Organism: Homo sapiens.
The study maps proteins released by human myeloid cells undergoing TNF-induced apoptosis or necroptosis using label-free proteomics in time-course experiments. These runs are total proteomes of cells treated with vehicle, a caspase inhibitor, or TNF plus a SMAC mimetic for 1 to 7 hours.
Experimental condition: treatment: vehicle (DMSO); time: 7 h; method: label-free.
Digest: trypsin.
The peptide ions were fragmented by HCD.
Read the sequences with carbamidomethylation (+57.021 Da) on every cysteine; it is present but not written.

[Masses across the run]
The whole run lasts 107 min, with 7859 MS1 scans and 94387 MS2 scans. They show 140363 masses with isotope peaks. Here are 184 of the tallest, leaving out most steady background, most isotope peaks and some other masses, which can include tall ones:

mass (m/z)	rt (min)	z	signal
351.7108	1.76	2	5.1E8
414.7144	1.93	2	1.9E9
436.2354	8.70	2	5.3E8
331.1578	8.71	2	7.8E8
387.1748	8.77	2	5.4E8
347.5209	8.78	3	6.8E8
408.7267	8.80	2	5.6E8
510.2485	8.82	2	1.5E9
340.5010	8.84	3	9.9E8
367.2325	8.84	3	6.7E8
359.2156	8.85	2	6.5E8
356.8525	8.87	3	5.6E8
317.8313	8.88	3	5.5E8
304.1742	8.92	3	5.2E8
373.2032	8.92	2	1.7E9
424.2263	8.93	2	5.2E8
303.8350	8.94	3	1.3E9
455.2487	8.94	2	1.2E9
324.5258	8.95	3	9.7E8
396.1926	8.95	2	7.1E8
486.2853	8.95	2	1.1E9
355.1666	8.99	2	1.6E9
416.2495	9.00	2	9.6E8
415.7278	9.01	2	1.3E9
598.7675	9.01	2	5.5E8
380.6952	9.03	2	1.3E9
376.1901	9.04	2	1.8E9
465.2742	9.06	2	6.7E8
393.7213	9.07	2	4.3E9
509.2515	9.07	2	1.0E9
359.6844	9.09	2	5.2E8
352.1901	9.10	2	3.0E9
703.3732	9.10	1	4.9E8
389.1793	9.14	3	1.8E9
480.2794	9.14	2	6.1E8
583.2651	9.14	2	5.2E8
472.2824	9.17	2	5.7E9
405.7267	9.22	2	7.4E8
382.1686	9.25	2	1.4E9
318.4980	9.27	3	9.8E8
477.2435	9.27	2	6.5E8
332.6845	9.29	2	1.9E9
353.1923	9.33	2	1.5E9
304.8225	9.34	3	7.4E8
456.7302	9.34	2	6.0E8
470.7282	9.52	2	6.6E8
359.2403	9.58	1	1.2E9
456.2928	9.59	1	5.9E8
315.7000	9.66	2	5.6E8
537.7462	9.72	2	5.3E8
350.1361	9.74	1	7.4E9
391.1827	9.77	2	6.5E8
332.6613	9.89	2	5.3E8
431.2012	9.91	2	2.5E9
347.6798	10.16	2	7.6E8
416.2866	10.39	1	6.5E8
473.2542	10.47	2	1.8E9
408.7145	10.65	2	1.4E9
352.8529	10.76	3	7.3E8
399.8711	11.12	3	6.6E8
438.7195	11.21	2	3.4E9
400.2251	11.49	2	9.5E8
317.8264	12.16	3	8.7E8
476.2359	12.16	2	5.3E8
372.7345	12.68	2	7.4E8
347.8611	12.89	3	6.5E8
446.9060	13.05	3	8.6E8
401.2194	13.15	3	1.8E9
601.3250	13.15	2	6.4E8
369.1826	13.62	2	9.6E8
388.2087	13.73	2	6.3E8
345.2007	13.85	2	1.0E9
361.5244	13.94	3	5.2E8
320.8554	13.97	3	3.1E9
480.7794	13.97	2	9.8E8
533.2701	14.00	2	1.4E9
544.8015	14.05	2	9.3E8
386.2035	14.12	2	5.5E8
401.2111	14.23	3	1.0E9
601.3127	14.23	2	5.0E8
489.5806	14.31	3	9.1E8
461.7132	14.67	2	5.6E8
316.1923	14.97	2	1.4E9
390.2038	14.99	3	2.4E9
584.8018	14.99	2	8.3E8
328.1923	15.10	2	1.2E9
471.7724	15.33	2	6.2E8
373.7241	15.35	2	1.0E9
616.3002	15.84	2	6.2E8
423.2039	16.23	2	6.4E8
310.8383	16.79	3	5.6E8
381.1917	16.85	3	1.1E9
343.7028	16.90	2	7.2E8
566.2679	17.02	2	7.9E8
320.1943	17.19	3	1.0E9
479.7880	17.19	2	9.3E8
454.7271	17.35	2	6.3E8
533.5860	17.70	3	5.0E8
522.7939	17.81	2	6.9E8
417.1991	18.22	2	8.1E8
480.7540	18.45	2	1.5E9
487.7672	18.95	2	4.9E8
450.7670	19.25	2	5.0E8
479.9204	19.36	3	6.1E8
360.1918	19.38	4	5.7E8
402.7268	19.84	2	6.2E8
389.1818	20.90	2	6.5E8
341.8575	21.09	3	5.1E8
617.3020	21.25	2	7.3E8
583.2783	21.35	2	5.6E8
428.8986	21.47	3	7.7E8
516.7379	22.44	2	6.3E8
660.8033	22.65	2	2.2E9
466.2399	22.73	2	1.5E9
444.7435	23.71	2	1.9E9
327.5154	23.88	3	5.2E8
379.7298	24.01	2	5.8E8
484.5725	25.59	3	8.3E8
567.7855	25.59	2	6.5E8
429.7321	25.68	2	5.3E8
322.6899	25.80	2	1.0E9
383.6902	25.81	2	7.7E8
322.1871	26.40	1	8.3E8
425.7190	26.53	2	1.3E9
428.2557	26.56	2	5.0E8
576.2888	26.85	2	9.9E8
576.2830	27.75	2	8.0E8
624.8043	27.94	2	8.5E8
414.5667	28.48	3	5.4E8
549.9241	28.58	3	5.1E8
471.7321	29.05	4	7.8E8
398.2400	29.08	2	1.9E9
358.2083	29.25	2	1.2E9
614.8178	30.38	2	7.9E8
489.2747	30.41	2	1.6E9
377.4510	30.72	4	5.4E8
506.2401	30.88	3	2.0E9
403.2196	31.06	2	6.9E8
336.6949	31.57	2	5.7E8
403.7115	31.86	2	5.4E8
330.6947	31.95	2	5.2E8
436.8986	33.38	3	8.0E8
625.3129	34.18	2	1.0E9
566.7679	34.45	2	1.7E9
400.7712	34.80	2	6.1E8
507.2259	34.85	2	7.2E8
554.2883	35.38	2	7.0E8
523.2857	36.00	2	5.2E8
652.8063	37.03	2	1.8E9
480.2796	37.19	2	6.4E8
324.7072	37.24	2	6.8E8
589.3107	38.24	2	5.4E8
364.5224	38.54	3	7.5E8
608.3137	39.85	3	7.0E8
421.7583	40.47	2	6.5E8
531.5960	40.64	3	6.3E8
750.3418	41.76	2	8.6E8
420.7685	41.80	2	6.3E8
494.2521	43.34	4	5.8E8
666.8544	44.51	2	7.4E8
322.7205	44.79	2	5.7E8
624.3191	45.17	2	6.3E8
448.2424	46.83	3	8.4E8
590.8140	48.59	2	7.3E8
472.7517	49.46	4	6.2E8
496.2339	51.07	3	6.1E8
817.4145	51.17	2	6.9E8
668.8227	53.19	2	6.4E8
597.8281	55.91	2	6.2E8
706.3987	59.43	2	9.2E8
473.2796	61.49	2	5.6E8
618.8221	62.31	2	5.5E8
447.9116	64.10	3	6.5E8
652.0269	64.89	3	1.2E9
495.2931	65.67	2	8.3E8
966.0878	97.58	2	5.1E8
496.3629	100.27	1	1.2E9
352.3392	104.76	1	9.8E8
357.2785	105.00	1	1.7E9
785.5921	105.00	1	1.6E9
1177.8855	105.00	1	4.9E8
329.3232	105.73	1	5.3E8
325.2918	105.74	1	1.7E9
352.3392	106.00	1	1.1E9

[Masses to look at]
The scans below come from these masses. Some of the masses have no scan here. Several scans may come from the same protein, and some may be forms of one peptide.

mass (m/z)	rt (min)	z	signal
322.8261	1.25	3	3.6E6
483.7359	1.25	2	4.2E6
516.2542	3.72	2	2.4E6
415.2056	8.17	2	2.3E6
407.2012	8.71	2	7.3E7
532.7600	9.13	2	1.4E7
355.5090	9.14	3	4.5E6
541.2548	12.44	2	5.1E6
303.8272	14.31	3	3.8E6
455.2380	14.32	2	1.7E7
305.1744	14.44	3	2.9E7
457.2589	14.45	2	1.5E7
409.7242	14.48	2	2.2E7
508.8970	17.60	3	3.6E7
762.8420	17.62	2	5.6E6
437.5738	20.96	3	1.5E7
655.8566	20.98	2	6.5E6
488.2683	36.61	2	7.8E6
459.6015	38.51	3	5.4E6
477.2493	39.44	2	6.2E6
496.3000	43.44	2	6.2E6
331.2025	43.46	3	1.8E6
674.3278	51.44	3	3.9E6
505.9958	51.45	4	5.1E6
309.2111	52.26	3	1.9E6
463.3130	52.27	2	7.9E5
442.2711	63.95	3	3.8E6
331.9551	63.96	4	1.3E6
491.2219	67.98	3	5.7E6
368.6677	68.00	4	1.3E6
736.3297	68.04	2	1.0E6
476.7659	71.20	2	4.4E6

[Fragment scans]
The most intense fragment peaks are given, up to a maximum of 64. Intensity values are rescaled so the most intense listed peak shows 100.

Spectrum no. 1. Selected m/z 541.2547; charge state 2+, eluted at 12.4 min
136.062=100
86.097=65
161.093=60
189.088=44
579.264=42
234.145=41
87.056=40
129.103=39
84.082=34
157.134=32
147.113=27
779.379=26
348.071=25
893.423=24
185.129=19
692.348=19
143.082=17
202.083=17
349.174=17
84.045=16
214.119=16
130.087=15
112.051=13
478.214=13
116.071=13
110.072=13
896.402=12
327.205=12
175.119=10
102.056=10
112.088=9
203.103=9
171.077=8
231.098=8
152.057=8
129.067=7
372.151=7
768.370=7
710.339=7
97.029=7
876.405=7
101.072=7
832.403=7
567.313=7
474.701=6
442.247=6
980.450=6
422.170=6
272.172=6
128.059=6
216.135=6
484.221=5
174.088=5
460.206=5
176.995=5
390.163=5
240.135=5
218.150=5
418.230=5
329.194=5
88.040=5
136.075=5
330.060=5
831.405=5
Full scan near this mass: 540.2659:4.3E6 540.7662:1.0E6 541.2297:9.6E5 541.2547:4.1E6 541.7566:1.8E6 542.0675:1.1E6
First choice: TSNSLTEDSK
P(correct): 0.99
Other possibilities: nothing close
From: TP53-binding protein 1 (TP53BP1, Q12888)
Interpreted peaks: 84.045 imm. E-H2O, 84.082 imm. K-NH3, 86.097 imm. L/I, 87.056 imm. N, 88.040 imm. D, 102.056 imm. E, 129.103 y1-H2O, 130.087 y1-NH3, 147.113 y1, 161.093 a2, 171.077 b2-H2O, 174.088 int. SN-CO, 189.088 b2, 202.083 int. SN, 203.103 int. TE-CO, 216.135 y2-H2O, 231.098 int. TE, 234.145 y2, 349.174 y3, 372.151 b4-H2O, 390.163 b4, 460.206 y4-H2O, 478.214 y4, 579.264 y5, 692.348 y6, 779.379 y7, 893.423 y8, 980.450 y9

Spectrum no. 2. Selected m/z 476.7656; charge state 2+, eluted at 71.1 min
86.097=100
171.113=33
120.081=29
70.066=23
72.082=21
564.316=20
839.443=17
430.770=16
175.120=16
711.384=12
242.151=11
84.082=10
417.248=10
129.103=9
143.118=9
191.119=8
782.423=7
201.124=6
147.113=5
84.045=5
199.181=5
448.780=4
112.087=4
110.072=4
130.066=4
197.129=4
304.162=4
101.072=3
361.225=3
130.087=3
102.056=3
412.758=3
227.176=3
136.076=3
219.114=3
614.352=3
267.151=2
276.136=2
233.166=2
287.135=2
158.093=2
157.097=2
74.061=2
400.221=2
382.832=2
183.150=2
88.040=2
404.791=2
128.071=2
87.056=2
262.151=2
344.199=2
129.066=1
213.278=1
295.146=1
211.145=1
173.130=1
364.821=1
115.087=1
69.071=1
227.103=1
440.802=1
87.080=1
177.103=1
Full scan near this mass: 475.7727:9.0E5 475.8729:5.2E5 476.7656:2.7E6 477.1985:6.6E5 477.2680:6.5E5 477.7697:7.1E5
First choice: LGAFFLER
P(correct): 0.99
Other possibilities: nothing close
From: DNA replication complex GINS protein PSF3 (GINS3, Q9BRX5)
Interpreted peaks: 84.045 imm. E-H2O, 86.097 imm. L/I, 101.072 int. GA-CO, 102.056 imm. E, 112.087 imm. R-NH3, 120.081 imm. F, 129.066 int. GA, 143.118 a2, 158.093 y1-NH3, 171.113 b2, 175.120 y1, 191.119 int. AF-CO, 219.114 int. AF, 242.151 b3, 267.151 int. FF-CO, 276.136 int. GAF, 287.135 y2-NH3, 295.146 int. FF, 304.162 y2, 400.221 y3-NH3, 417.248 y3, 564.316 y4, 711.384 y5, 782.423 y6, 839.443 y7

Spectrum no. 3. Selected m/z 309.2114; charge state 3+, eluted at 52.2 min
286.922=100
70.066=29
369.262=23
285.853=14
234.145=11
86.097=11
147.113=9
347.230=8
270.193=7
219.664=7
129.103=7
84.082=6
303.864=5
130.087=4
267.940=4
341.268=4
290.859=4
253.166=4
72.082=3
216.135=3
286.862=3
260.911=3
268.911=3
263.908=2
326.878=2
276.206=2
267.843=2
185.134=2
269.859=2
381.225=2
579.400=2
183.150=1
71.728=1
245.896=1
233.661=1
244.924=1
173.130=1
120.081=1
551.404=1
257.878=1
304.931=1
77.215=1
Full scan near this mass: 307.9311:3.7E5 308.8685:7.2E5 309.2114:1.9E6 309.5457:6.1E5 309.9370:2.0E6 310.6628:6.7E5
First choice: LRVPILSK
P(correct): 0.99
Other possibilities: nothing close
From: Lymphocyte cytosolic protein 2 (LCP2, Q13094)
Interpreted peaks: 70.066 imm. P, 72.082 imm. V, 84.082 imm. K-NH3, 86.097 imm. L/I, 129.103 y1-H2O, 130.087 y1-NH3, 147.113 y1, 185.134 b3^2, 216.135 y2-H2O, 233.661 b4^2, 234.145 y2, 253.166 b2-NH3, 270.193 b2, 341.268 a3, 347.230 y3, 369.262 b3, 551.404 a5, 579.400 b5

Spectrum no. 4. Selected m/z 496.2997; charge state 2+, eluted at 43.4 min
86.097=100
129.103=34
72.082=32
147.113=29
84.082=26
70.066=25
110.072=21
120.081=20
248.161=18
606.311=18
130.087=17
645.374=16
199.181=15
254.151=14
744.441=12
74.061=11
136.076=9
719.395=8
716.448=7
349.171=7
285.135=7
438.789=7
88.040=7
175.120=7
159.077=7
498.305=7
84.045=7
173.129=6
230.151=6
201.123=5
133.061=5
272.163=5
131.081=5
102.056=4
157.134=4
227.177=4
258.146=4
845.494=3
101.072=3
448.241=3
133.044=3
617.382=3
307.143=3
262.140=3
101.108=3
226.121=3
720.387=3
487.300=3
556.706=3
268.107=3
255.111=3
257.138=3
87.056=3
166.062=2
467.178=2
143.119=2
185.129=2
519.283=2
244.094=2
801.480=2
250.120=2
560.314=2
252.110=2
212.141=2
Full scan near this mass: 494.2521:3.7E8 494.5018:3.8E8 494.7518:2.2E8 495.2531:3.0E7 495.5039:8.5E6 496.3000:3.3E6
First choice: DRIIFVTK
P(correct): 0.99
Other possibilities: nothing close
From: Mitochondrial intermembrane space import and assembly protein 40 (CHCHD4, Q8N4Q1)
Interpreted peaks: 72.082 imm. V, 74.061 imm. T, 84.082 imm. K-NH3, 86.097 imm. L/I, 88.040 a1, 101.108 imm. K, 120.081 imm. F, 129.103 y1-H2O, 130.087 y1-NH3, 147.113 y1, 173.129 int. VT-CO, 199.181 int. II-CO, 201.123 int. VT, 227.177 int. II, 230.151 y2-H2O, 248.161 y2, 255.111 b2-NH3, 438.789 y7^2, 487.300 precursor-H2O^2, 498.305 b4, 617.382 a5, 645.374 b5, 716.448 a6, 744.441 b6, 845.494 b7
Further peaks fit a co-eluting peptide: ASLISAVSDK, 2+, precursor 495.78. Ions: 159.077 b2, 262.140 y2, 272.163 b3, 349.171 y3, 448.241 y4, 519.283 y5, 606.311 y6, 719.395 y7

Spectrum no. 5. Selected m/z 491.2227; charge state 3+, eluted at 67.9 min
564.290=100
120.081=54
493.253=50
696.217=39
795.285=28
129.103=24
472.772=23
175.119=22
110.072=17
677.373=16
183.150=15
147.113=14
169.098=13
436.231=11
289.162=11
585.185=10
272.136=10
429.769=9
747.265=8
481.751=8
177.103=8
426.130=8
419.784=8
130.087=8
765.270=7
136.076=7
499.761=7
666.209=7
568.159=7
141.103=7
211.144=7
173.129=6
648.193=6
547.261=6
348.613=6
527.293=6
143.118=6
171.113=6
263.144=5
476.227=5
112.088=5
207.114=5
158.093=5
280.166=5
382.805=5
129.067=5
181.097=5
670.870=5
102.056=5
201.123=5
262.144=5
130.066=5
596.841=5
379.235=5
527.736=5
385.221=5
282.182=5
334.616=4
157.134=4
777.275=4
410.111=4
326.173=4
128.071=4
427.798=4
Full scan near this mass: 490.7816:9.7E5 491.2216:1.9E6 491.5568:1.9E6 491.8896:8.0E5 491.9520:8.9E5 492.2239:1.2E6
First choice: GAVSAEQVIAGFNR + an iron(III) ion in place of three protons (+52.911 Da) (site open)
P(correct): 0.90
Other possibilities: nothing close
From: Prefoldin subunit 2 (PFDN2, Q9UHV9)
Interpreted peaks: 112.088 imm. R-NH3, 120.081 imm. F, 129.067 b2, 143.118 int. AV-CO, 158.093 y1-NH3, 171.113 int. AV, 175.119 y1, 272.136 y2-NH3, 289.162 y2, 436.231 y3, 476.227 y4-NH3, 493.253 y4, 547.261 y5-NH3, 564.290 y5, 568.159 b6, 677.373 y6, 696.217 b7, 777.275 b8-H2O, 795.285 b8

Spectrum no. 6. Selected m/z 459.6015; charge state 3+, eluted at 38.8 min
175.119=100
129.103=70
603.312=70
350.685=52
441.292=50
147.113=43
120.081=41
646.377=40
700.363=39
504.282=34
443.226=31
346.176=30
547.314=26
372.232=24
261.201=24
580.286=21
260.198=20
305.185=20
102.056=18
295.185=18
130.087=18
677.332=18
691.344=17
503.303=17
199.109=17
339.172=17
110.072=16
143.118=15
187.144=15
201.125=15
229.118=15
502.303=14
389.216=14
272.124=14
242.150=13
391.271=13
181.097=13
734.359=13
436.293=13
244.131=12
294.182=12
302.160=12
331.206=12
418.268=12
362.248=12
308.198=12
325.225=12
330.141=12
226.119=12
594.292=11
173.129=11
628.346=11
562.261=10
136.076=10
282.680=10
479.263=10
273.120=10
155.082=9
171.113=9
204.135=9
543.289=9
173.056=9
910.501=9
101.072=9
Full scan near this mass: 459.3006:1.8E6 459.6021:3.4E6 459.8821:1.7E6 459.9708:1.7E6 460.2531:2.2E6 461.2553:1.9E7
First choice: IQKPPLPPTTER
P(correct): 0.99
Other possibilities: nothing close
From: Lymphocyte cytosolic protein 2 (LCP2, Q13094)
Interpreted peaks: 101.072 imm. Q, 102.056 imm. E, 175.119 y1, 242.150 b2, 282.680 b5^2, 302.160 y5^2, 308.198 int. PPL, 350.685 y6^2, 436.293 int. KPPL, 502.303 int. PPLPP, 504.282 y9^2, 603.312 y5, 700.363 y6, 910.501 y8

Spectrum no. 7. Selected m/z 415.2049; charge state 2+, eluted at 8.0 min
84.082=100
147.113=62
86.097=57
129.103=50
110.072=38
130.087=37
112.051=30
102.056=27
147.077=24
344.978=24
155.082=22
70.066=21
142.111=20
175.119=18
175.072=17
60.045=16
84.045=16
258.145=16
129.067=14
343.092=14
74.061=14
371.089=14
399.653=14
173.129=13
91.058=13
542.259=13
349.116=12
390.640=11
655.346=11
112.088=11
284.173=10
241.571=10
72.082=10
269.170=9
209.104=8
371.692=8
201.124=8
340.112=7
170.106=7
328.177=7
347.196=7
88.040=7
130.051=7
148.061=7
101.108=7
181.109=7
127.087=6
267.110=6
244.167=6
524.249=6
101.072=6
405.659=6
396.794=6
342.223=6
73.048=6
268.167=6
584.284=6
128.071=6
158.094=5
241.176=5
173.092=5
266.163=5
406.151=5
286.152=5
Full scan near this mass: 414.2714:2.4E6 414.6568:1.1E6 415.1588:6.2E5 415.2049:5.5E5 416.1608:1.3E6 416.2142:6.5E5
First choice: SSLEEHK
P(correct): 0.99
Other possibilities: nothing close
From: DNA-binding protein Ikaros (IKZF1, Q13422) (or a close relative)
Interpreted peaks: 60.045 a1, 84.045 imm. E-H2O, 84.082 imm. K-NH3, 86.097 imm. L/I, 101.108 imm. K, 102.056 imm. E, 110.072 imm. H, 129.103 y1-H2O, 130.087 y1-NH3, 147.077 a2, 147.113 y1, 175.072 b2, 266.163 y2-H2O, 284.173 y2, 328.177 y5^2, 371.692 y6^2, 524.249 y4-H2O, 542.259 y4, 655.346 y5

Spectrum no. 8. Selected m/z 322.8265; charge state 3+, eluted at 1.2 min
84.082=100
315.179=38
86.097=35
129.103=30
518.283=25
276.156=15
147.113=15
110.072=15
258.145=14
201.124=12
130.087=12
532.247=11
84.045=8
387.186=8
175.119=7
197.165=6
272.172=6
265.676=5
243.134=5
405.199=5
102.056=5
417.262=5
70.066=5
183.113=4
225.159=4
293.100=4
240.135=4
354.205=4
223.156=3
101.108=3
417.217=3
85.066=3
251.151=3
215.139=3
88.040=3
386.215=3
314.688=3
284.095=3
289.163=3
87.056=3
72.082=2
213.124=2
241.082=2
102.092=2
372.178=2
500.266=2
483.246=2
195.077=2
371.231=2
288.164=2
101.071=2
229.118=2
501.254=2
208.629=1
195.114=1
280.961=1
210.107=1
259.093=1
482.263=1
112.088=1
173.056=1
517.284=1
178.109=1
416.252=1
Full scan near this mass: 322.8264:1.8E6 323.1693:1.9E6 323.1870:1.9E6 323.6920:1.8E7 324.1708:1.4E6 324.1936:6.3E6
First choice: HISESHEK
P(correct): 0.55
Other possibilities: VM[+15.9949]MAELEK (0.10); something unlisted (0.35)
Another sequence also explains some of the peaks.
From: Pericentriolar material 1 protein (PCM1, Q15154), if the peptide is right
Interpreted peaks under the best match: 84.045 imm. E-H2O, 84.082 imm. K-NH3, 86.097 imm. L/I, 101.108 imm. K, 102.056 imm. E, 110.072 imm. H, 129.103 y1-H2O, 130.087 y1-NH3, 147.113 y1, 223.156 a2, 251.151 b2, 258.145 y2-H2O, 276.156 y2

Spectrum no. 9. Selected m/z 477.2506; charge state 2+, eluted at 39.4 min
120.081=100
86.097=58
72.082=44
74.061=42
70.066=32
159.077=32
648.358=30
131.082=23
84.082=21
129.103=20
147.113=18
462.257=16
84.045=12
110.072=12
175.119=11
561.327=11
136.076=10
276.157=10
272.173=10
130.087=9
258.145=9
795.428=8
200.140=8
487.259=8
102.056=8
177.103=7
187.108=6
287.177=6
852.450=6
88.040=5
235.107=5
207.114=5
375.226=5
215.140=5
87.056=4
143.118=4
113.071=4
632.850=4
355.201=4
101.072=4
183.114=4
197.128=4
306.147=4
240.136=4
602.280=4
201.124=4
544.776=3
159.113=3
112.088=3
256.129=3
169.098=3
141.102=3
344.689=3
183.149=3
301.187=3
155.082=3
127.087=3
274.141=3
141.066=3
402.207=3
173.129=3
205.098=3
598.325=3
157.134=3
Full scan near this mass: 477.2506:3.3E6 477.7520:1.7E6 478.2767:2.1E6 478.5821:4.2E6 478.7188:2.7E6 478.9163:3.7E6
First choice: TGFSVSVEK
P(correct): 0.99
Other possibilities: nothing close
From: Pericentriolar material 1 protein (PCM1, Q15154)
Interpreted peaks: 72.082 imm. V, 74.061 a1, 84.045 imm. E-H2O, 84.082 imm. K-NH3, 102.056 imm. E, 120.081 imm. F, 129.103 y1-H2O, 130.087 y1-NH3, 131.082 a2, 141.066 b2-H2O, 147.113 y1, 159.077 b2, 159.113 int. SV-CO, 169.098 int. SV-H2O, 177.103 int. GF-CO, 187.108 int. SV, 205.098 int. GF, 207.114 int. FS-CO, 235.107 int. FS, 256.129 int. SVS-H2O, 258.145 y2-H2O, 274.141 int. SVS, 276.157 y2, 306.147 b3, 375.226 y3, 462.257 y4, 561.327 y5, 648.358 y6, 795.428 y7, 852.450 y8

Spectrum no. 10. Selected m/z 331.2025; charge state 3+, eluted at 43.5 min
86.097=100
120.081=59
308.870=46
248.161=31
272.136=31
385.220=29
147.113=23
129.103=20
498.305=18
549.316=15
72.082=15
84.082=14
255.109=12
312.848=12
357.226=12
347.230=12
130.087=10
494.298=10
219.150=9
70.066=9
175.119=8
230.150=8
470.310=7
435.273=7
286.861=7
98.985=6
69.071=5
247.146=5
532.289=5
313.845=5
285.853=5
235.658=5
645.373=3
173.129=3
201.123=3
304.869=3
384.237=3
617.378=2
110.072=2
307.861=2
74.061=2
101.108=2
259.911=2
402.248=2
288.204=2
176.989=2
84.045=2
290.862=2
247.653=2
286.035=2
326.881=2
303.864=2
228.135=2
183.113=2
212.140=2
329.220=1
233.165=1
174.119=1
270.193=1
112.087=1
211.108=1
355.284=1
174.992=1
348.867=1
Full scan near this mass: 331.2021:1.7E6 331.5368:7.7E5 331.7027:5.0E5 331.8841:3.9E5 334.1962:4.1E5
Same neutral mass as scan 4, in a different charge state and at about the same time. Shared peaks include scan 4's b4, b5, y1 and y2.
First choice: DRIIFVTK
P(correct): 0.99
Other possibilities: nothing close
From: Mitochondrial intermembrane space import and assembly protein 40 (CHCHD4, Q8N4Q1)
Interpreted peaks: 72.082 imm. V, 74.061 y1^2, 84.082 imm. K-NH3, 86.097 imm. L/I, 101.108 imm. K, 112.087 imm. R-NH3, 120.081 imm. F, 129.103 y1-H2O, 130.087 y1-NH3, 147.113 y1, 173.129 int. VT-CO, 174.119 y3^2, 183.113 int. VT-H2O, 201.123 int. VT, 219.150 int. FV-CO, 230.150 y2-H2O, 247.146 int. FV, 247.653 y4^2, 248.161 y2, 255.109 b2-NH3, 270.193 int. RI, 272.136 b2, 329.220 y3-H2O, 347.230 y3, 357.226 a3, 385.220 b3, 470.310 a4, 494.298 y4, 498.305 b4, 617.378 a5, 645.373 b5

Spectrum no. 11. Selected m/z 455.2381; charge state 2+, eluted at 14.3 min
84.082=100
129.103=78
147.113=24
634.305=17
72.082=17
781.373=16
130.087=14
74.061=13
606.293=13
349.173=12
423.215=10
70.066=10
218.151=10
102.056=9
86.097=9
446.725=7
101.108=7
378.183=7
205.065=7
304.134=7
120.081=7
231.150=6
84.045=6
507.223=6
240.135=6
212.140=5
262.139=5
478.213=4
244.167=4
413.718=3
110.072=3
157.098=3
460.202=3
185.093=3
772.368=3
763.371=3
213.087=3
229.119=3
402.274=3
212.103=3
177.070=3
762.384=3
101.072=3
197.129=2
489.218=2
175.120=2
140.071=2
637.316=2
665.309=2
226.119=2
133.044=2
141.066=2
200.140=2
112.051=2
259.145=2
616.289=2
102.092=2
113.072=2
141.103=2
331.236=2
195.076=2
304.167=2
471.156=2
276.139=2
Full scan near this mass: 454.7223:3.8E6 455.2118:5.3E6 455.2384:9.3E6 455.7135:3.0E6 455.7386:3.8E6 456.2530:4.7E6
First choice: KFGVESDK
P(correct): 0.99
Other possibilities: nothing close
From: Pericentriolar material 1 protein (PCM1, Q15154)
Interpreted peaks: 72.082 imm. V, 84.045 imm. E-H2O, 84.082 imm. K-NH3, 101.108 a1, 102.056 imm. E, 120.081 imm. F, 129.103 y1-H2O, 130.087 y1-NH3, 147.113 y1, 259.145 b2-NH3, 262.139 y2, 304.167 int. FGV, 349.173 y3, 446.725 precursor-NH3^2, 460.202 y4-H2O, 478.213 y4, 616.289 y6-H2O, 634.305 y6, 763.371 b7, 781.373 y7
Further peaks fit a co-eluting peptide: M[+15.9949]GVVECAK, 2+, precursor 455.21. Ions: 205.065 b2, 218.151 y2, 304.134 b3, 378.183 y3, 507.223 y4, 606.293 y5, 762.384 y7

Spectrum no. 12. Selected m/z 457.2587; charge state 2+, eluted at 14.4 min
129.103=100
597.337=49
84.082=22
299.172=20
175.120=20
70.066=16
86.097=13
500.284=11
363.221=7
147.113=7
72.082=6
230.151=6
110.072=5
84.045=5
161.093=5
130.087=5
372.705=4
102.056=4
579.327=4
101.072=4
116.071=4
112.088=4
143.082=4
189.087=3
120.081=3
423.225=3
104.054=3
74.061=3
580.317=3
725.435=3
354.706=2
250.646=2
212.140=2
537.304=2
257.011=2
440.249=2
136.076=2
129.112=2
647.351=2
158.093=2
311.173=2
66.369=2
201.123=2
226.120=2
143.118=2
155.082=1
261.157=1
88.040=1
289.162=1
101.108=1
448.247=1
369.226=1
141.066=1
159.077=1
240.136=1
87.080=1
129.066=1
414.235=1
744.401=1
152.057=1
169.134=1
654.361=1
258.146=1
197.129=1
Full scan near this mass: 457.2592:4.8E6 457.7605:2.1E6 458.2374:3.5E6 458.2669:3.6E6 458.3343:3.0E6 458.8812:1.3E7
First choice: STKPPLDR
P(correct): 0.95
Other possibilities: nothing close
From: Lymphocyte cytosolic protein 2 (LCP2, Q13094)
Interpreted peaks: 70.066 imm. P, 74.061 imm. T, 84.082 imm. K-NH3, 86.097 imm. L/I, 88.040 imm. D, 101.108 imm. K, 112.088 imm. R-NH3, 158.093 y1-NH3, 161.093 a2, 175.120 y1, 189.087 b2, 212.140 int. TK-H2O, 230.151 int. TK, 250.646 y4^2, 299.172 y5^2, 354.706 y6-NH3^2, 363.221 y6^2, 414.235 b4, 423.225 int. PPLD, 500.284 y4, 579.327 y5-H2O, 597.337 y5, 725.435 y6

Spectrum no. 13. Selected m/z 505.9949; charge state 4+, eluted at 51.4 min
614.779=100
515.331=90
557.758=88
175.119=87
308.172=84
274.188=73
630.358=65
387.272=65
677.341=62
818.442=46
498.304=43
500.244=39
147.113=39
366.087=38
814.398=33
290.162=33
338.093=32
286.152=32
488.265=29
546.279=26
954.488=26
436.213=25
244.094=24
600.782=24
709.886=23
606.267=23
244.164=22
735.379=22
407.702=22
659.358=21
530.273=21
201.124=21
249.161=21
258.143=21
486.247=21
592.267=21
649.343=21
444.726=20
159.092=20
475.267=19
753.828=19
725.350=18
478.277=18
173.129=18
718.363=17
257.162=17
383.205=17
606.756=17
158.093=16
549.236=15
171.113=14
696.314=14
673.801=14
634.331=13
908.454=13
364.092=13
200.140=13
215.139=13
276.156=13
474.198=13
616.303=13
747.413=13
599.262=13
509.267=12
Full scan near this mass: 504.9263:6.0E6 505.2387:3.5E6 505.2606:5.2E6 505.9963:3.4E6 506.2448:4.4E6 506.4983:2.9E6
First choice: REPFFHGQDNYDQLVR
P(correct): 0.99
Other possibilities: nothing close
From: Casein kinase II subunit alpha' (CSNK2A2, P19784)
Interpreted peaks: 158.093 y1-NH3, 175.119 y1, 244.094 int. QD, 257.162 y2-NH3, 274.188 y2, 286.152 b2, 383.205 b3, 387.272 y3, 407.702 b6^2, 436.213 b7^2, 498.304 y4-NH3, 500.244 b8^2, 515.331 y4, 530.273 b4, 557.758 b9^2, 606.267 b10-NH3^2, 614.779 b10^2, 630.358 y5, 649.343 a5, 677.341 b5, 696.314 b11^2, 753.828 b12^2, 814.398 b6

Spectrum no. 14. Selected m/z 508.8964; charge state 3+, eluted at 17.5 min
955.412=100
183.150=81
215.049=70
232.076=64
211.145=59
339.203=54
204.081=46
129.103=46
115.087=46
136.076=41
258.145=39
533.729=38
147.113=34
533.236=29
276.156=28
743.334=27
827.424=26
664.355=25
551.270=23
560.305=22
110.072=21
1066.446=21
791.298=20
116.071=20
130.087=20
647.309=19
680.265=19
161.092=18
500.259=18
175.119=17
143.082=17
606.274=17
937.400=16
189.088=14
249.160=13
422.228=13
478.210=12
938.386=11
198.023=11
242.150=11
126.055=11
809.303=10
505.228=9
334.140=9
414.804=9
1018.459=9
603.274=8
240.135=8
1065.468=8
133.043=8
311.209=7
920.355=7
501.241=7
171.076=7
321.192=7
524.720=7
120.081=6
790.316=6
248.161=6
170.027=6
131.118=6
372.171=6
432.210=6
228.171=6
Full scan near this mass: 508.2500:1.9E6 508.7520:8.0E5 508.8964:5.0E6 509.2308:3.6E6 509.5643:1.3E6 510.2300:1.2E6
First choice: ACPLQPDHTNDEK
P(correct): 0.99
Other possibilities: nothing close
From: PCNA-associated factor (PCLAF, Q15004)
Interpreted peaks: 110.072 imm. H, 129.103 y1-H2O, 130.087 y1-NH3, 133.043 imm. C(cam), 147.113 y1, 183.150 int. PL-CO, 204.081 a2, 211.145 int. PL, 232.076 b2, 242.150 int. LQ, 258.145 y2-H2O, 276.156 y2, 339.203 int. PLQ, 372.171 y6^2, 478.210 y8^2, 505.228 y4, 533.236 y9-H2O^2, 533.729 y9-NH3^2, 606.274 y5, 647.309 y11^2, 680.265 int. PDHTND, 743.334 y6, 937.400 y8-H2O, 938.386 y8-NH3, 955.412 y8, 1065.468 y9-H2O, 1066.446 y9-NH3

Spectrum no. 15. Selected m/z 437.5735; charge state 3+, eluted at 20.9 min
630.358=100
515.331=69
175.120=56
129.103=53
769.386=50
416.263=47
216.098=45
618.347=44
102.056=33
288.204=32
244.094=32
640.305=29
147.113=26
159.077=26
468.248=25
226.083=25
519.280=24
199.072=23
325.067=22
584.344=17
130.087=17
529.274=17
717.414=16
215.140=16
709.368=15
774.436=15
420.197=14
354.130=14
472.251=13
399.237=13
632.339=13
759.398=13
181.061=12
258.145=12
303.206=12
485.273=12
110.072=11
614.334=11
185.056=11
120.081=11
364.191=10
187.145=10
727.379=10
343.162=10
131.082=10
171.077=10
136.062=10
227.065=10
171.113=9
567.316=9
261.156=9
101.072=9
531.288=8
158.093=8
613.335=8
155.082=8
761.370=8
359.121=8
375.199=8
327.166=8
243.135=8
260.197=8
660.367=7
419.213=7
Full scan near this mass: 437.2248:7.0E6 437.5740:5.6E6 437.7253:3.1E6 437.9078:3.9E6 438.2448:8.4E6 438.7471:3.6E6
First choice: KIENVPTGPNNK
P(correct): 0.99
Other possibilities: nothing close
From: Peptidyl-prolyl cis-trans isomerase H (PPIH, O43447)
Interpreted peaks: 102.056 imm. E, 129.103 y1-H2O, 130.087 y1-NH3, 131.082 y2^2, 147.113 y1, 261.156 y2, 364.191 y7^2, 375.199 y3, 468.248 b4-NH3, 472.251 y4, 485.273 b4, 529.274 y5, 567.316 b5-NH3, 584.344 b5, 709.368 y7-H2O, 727.379 y7

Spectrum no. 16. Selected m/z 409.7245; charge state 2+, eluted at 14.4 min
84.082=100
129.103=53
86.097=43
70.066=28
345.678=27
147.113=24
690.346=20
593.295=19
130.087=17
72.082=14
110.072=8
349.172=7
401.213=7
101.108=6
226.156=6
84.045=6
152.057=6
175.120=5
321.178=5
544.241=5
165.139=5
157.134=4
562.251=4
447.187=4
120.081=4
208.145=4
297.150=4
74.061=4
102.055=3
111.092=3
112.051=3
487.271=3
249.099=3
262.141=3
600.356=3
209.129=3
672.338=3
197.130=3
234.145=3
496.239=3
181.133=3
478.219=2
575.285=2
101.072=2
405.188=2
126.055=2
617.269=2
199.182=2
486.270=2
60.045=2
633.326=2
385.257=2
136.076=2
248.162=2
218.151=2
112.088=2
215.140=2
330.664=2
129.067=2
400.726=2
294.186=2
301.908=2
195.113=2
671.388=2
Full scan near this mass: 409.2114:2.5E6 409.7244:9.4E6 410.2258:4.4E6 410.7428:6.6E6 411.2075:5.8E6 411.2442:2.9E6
First choice: KPPFSDK
P(correct): 0.99
Other possibilities: nothing close
From: Lymphocyte cytosolic protein 2 (LCP2, Q13094)
Interpreted peaks: 60.045 imm. S, 70.066 imm. P, 84.082 imm. K-NH3, 101.108 a1, 120.081 imm. F, 129.103 y1-H2O, 130.087 y1-NH3, 147.113 y1, 208.145 b2-H2O, 209.129 b2-NH3, 226.156 b2, 262.141 y2, 297.150 y5^2, 345.678 y6^2, 349.172 y3, 401.213 precursor-NH3^2, 447.187 int. PFSD, 496.239 y4, 544.241 int. PPFSD, 575.285 y5-H2O, 593.295 y5, 672.338 b6, 690.346 y6

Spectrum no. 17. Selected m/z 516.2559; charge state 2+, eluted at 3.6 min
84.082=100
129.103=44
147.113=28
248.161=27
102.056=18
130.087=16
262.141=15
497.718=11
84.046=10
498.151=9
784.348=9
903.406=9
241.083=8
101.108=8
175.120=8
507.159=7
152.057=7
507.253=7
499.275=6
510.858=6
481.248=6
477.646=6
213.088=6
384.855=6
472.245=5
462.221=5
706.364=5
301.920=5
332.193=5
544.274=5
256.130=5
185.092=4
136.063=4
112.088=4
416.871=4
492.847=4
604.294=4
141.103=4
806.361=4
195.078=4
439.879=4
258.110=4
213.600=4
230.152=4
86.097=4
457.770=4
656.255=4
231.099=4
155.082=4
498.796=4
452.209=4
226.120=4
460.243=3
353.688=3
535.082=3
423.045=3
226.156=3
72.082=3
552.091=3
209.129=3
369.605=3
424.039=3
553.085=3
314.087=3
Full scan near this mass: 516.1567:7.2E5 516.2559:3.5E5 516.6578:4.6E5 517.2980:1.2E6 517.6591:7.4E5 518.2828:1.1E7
First choice: KPSDGSPDTK
P(correct): 0.99
Other possibilities: nothing close
From: Proline-rich protein PRCC (PRCC, Q92733)
Interpreted peaks: 84.082 imm. K-NH3, 101.108 a1, 129.103 y1-H2O, 130.087 y1-NH3, 147.113 y1, 209.129 b2-NH3, 226.156 b2, 230.152 y2-H2O, 248.161 y2, 452.209 y9^2, 460.243 y4, 507.253 precursor-H2O^2, 604.294 y6, 784.348 b8, 806.361 y8, 903.406 y9

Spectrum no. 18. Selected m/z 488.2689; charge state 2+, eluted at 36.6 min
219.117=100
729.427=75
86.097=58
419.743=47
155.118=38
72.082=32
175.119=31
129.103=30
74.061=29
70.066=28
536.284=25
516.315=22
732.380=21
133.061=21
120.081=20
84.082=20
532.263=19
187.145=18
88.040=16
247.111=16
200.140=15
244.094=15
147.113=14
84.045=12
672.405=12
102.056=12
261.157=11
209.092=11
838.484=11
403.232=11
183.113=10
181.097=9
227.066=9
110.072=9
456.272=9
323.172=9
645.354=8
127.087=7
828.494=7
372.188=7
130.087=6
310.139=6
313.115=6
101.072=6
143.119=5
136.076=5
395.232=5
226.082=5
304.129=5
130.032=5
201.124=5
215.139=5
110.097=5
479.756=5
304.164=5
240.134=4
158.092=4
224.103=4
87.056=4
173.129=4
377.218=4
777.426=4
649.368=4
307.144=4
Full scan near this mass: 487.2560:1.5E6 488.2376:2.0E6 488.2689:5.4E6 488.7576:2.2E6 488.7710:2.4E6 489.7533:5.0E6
First choice: M[+15.9949]VGGVLVER
P(correct): 0.99
Other possibilities: nothing close
From: Prefoldin subunit 2 (PFDN2, Q9UHV9)
Interpreted peaks: 72.082 imm. V, 84.045 imm. E-H2O, 86.097 imm. L/I, 102.056 imm. E, 158.092 y1-NH3, 175.119 y1, 183.113 b2-CH4SO, 219.117 a2, 240.134 b3-CH4SO, 247.111 b2, 304.164 y2, 403.232 y3, 456.272 precursor-CH4SO^2, 479.756 precursor-NH3^2, 516.315 y4, 672.405 y6, 729.427 y7, 828.494 y8

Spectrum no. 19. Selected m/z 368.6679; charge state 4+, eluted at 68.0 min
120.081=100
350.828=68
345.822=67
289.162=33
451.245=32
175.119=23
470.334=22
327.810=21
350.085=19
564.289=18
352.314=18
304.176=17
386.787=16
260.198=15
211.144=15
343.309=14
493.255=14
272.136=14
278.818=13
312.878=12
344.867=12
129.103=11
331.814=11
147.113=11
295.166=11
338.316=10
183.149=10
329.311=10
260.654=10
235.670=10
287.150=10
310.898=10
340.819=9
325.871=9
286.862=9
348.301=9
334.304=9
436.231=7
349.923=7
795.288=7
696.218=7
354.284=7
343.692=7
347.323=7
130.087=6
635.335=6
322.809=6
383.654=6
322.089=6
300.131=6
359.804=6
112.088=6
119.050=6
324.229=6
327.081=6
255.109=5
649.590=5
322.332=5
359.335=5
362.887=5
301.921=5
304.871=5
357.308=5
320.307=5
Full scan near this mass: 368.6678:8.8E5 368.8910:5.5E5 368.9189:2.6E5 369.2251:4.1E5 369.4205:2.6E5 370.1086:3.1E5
The same neutral mass as scan 5, at another charge and at about the same time. Recurring here: that scan's b7, b8, y1, y2, y3, y4 and y5.
First choice: GAVSAEQVIAGFNR and an iron(III) ion in place of three protons (+52.911 Da), position not fixed by the fragments
P(correct): 0.90
Other possibilities: nothing close
From: Prefoldin subunit 2 (PFDN2, Q9UHV9)
Interpreted peaks: 112.088 imm. R-NH3, 120.081 imm. F, 175.119 y1, 272.136 y2-NH3, 289.162 y2, 436.231 y3, 493.255 y4, 564.289 y5, 696.218 b7, 795.288 b8

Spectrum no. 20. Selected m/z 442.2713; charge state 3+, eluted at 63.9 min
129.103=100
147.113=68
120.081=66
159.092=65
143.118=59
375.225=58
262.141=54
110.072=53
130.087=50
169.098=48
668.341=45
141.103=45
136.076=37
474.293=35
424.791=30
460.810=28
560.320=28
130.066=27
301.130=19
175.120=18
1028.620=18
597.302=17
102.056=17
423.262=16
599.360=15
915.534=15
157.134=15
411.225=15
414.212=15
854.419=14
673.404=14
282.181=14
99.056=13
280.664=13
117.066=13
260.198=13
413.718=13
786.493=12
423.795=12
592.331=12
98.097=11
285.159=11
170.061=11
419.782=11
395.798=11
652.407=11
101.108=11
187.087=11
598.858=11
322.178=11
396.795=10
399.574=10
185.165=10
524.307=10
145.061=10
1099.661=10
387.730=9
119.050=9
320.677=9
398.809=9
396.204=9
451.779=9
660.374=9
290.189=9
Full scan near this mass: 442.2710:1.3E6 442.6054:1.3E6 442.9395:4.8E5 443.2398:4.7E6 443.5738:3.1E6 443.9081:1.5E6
First choice: KPALELLHYLK
P(correct): 0.99
Other possibilities: nothing close
From: Small ribosomal subunit protein mS29 (DAP3, P51398)
Interpreted peaks: 101.108 a1, 102.056 imm. E, 110.072 imm. H, 129.103 y1-H2O, 130.087 y1-NH3, 136.076 imm. Y, 147.113 y1, 260.198 y2, 280.664 y4^2, 282.181 int. PAL, 399.574 y10^3, 411.225 int. PALE, 414.212 int. LHY, 423.262 y3, 451.779 b8^2, 524.307 b9-H2O^2, 560.320 y4, 598.858 y10^2, 599.360 y10^2 13C, 652.407 b6, 673.404 y5, 786.493 y6, 915.534 y7, 1028.620 y8, 1099.661 y9

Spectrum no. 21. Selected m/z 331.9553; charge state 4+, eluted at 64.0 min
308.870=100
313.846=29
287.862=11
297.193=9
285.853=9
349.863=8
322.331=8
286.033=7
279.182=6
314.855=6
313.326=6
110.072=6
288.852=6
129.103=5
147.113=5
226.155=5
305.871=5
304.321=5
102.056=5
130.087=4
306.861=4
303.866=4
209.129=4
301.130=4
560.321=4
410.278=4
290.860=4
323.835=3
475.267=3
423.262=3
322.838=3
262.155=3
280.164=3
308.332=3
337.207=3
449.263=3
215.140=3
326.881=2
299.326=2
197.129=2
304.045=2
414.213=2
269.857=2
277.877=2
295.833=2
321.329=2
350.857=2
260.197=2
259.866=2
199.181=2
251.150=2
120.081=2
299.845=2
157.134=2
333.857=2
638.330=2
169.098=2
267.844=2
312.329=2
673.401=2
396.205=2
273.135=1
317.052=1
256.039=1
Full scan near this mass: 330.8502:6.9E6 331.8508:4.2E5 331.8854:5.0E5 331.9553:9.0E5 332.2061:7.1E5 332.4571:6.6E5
The same neutral mass as scan 20, in a different charge state and at about the same time. The peaks in common include that scan's y1, y2, y3, y4 and y5.
First choice: KPALELLHYLK
P(correct): 0.99
Other possibilities: nothing close
From: Small ribosomal subunit protein mS29 (DAP3, P51398)
Interpreted peaks: 102.056 imm. E, 110.072 imm. H, 129.103 y1-H2O, 130.087 y1-NH3, 147.113 y1, 197.129 b4-NH3^2, 209.129 b2-NH3, 226.155 b2, 260.197 y2, 279.182 b3-H2O, 280.164 b3-NH3, 297.193 b3, 337.207 y5^2, 410.278 b4, 423.262 y3, 449.263 y7-H2O^2, 560.321 y4, 673.401 y5

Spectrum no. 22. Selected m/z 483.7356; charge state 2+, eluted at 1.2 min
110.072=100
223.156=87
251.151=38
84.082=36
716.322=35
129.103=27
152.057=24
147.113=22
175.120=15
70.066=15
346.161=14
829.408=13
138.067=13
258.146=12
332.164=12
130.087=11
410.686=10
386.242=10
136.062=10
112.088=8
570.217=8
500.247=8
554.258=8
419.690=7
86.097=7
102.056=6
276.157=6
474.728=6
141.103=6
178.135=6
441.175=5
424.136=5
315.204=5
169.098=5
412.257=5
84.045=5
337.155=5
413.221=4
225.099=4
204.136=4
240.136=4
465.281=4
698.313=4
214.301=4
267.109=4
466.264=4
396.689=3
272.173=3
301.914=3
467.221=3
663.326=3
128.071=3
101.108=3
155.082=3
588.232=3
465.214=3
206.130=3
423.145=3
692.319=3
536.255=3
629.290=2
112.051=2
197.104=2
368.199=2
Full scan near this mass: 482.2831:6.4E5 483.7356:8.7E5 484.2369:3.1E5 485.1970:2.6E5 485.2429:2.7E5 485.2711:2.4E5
First choice: HISESHEK
P(correct): 0.99
Other possibilities: nothing close
From: Pericentriolar material 1 protein (PCM1, Q15154)
Interpreted peaks: 84.045 imm. E-H2O, 84.082 imm. K-NH3, 86.097 imm. L/I, 101.108 imm. K, 102.056 imm. E, 110.072 imm. H, 129.103 y1-H2O, 130.087 y1-NH3, 147.113 y1, 197.104 int. SH-CO, 223.156 a2, 225.099 int. SH, 251.151 b2, 258.146 y2-H2O, 267.109 int. HE, 276.157 y2, 337.155 b6-H2O^2, 346.161 b6^2, 410.686 b7^2, 441.175 int. SESH, 467.221 b4, 474.728 precursor-H2O^2, 500.247 y4, 554.258 b5, 629.290 y5, 698.313 y6-H2O, 716.322 y6, 829.408 y7

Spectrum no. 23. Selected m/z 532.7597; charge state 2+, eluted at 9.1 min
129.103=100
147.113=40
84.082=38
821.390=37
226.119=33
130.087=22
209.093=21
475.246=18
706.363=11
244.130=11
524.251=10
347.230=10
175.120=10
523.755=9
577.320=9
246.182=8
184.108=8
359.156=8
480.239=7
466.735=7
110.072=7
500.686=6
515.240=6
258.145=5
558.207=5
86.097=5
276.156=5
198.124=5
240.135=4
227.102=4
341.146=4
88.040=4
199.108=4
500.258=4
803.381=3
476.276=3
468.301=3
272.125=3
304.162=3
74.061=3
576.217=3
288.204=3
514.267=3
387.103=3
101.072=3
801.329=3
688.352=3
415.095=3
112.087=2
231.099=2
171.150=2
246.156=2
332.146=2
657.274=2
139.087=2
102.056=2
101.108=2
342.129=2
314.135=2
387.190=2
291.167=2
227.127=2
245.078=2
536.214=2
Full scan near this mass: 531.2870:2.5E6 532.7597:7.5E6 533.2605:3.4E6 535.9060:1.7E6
First choice: DKDETETVK
P(correct): 0.99
Other possibilities: nothing close
From: Pericentriolar material 1 protein (PCM1, Q15154)
Interpreted peaks: 74.061 imm. T, 84.082 imm. K-NH3, 88.040 a1, 101.108 imm. K, 102.056 imm. E, 129.103 y1-H2O, 130.087 y1-NH3, 147.113 y1, 226.119 b2-H2O, 227.102 b2-NH3, 231.099 int. ET, 244.130 b2, 245.078 int. DE, 246.182 y2, 314.135 int. TET-H2O, 332.146 int. TET, 341.146 b3-H2O, 342.129 b3-NH3, 347.230 y3, 359.156 b3, 466.735 y8-NH3^2, 475.246 y8^2, 476.276 y4, 523.755 precursor-H2O^2, 524.251 precursor-NH3^2, 577.320 y5, 688.352 y6-H2O, 706.363 y6, 801.329 b7-H2O, 803.381 y7-H2O, 821.390 y7

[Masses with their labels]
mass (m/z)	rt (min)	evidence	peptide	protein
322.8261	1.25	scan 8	HISESHEK (uncertain)	PCM1, if the peptide is right
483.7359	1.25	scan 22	HISESHEK	PCM1
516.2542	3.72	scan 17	KPSDGSPDTK	PRCC
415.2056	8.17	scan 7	SSLEEHK	IKZF1 (or a close relative)
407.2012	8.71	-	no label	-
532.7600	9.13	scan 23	DKDETETVK	PCM1
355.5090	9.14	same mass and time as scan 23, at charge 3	DKDETETVK	PCM1
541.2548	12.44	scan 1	TSNSLTEDSK	TP53BP1
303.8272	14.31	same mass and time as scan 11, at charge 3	KFGVESDK	PCM1
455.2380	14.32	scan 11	KFGVESDK	PCM1
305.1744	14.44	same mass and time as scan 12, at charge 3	STKPPLDR	LCP2
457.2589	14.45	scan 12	STKPPLDR	LCP2
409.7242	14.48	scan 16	KPPFSDK	LCP2
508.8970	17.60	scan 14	ACPLQPDHTNDEK	PCLAF
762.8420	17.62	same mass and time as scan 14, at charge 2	ACPLQPDHTNDEK	PCLAF
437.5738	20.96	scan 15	KIENVPTGPNNK	PPIH
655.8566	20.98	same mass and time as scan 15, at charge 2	KIENVPTGPNNK	PPIH
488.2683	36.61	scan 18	M[+15.9949]VGGVLVER	PFDN2
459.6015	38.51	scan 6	IQKPPLPPTTER	LCP2
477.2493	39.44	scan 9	TGFSVSVEK	PCM1
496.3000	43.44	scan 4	DRIIFVTK	CHCHD4
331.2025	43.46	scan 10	DRIIFVTK	CHCHD4
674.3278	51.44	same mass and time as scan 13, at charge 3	REPFFHGQDNYDQLVR	CSNK2A2
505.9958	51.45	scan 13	REPFFHGQDNYDQLVR	CSNK2A2
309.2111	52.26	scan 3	LRVPILSK	LCP2
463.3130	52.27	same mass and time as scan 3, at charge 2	LRVPILSK	LCP2
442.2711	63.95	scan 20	KPALELLHYLK	DAP3
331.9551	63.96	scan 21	KPALELLHYLK	DAP3
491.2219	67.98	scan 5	GAVSAEQVIAGFNR and an iron(III) ion in place of three protons (+52.911 Da), position not fixed by the fragments	PFDN2
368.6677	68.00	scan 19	GAVSAEQVIAGFNR with an iron(III) ion in place of three protons (+52.911 Da); the site is not settled	PFDN2
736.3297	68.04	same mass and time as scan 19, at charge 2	GAVSAEQVIAGFNR + an iron(III) ion in place of three protons (+52.911 Da) (site open)	PFDN2
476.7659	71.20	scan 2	LGAFFLER	GINS3

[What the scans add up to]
- Scans 3, 6, 12 and 16: 4 peptides of Lymphocyte cytosolic protein 2 (LCP2, Q13094). These scans cover residues 60-67, 238-245, 260-266 and 282-293 of its 533 residues.
- Scans 5, 18 and 19: 2 peptides of Prefoldin subunit 2 (PFDN2, Q9UHV9). These scans cover residues 19-32 and 73-81 of its 154 residues.
- Scans 9, 11, 22 and 23: 4 peptides of Pericentriolar material 1 protein (PCM1, Q15154). These scans cover residues 51-58, 1226-1234, 1433-1440 and 1741-1749 of its 2024 residues. Scan 8 may belong here too.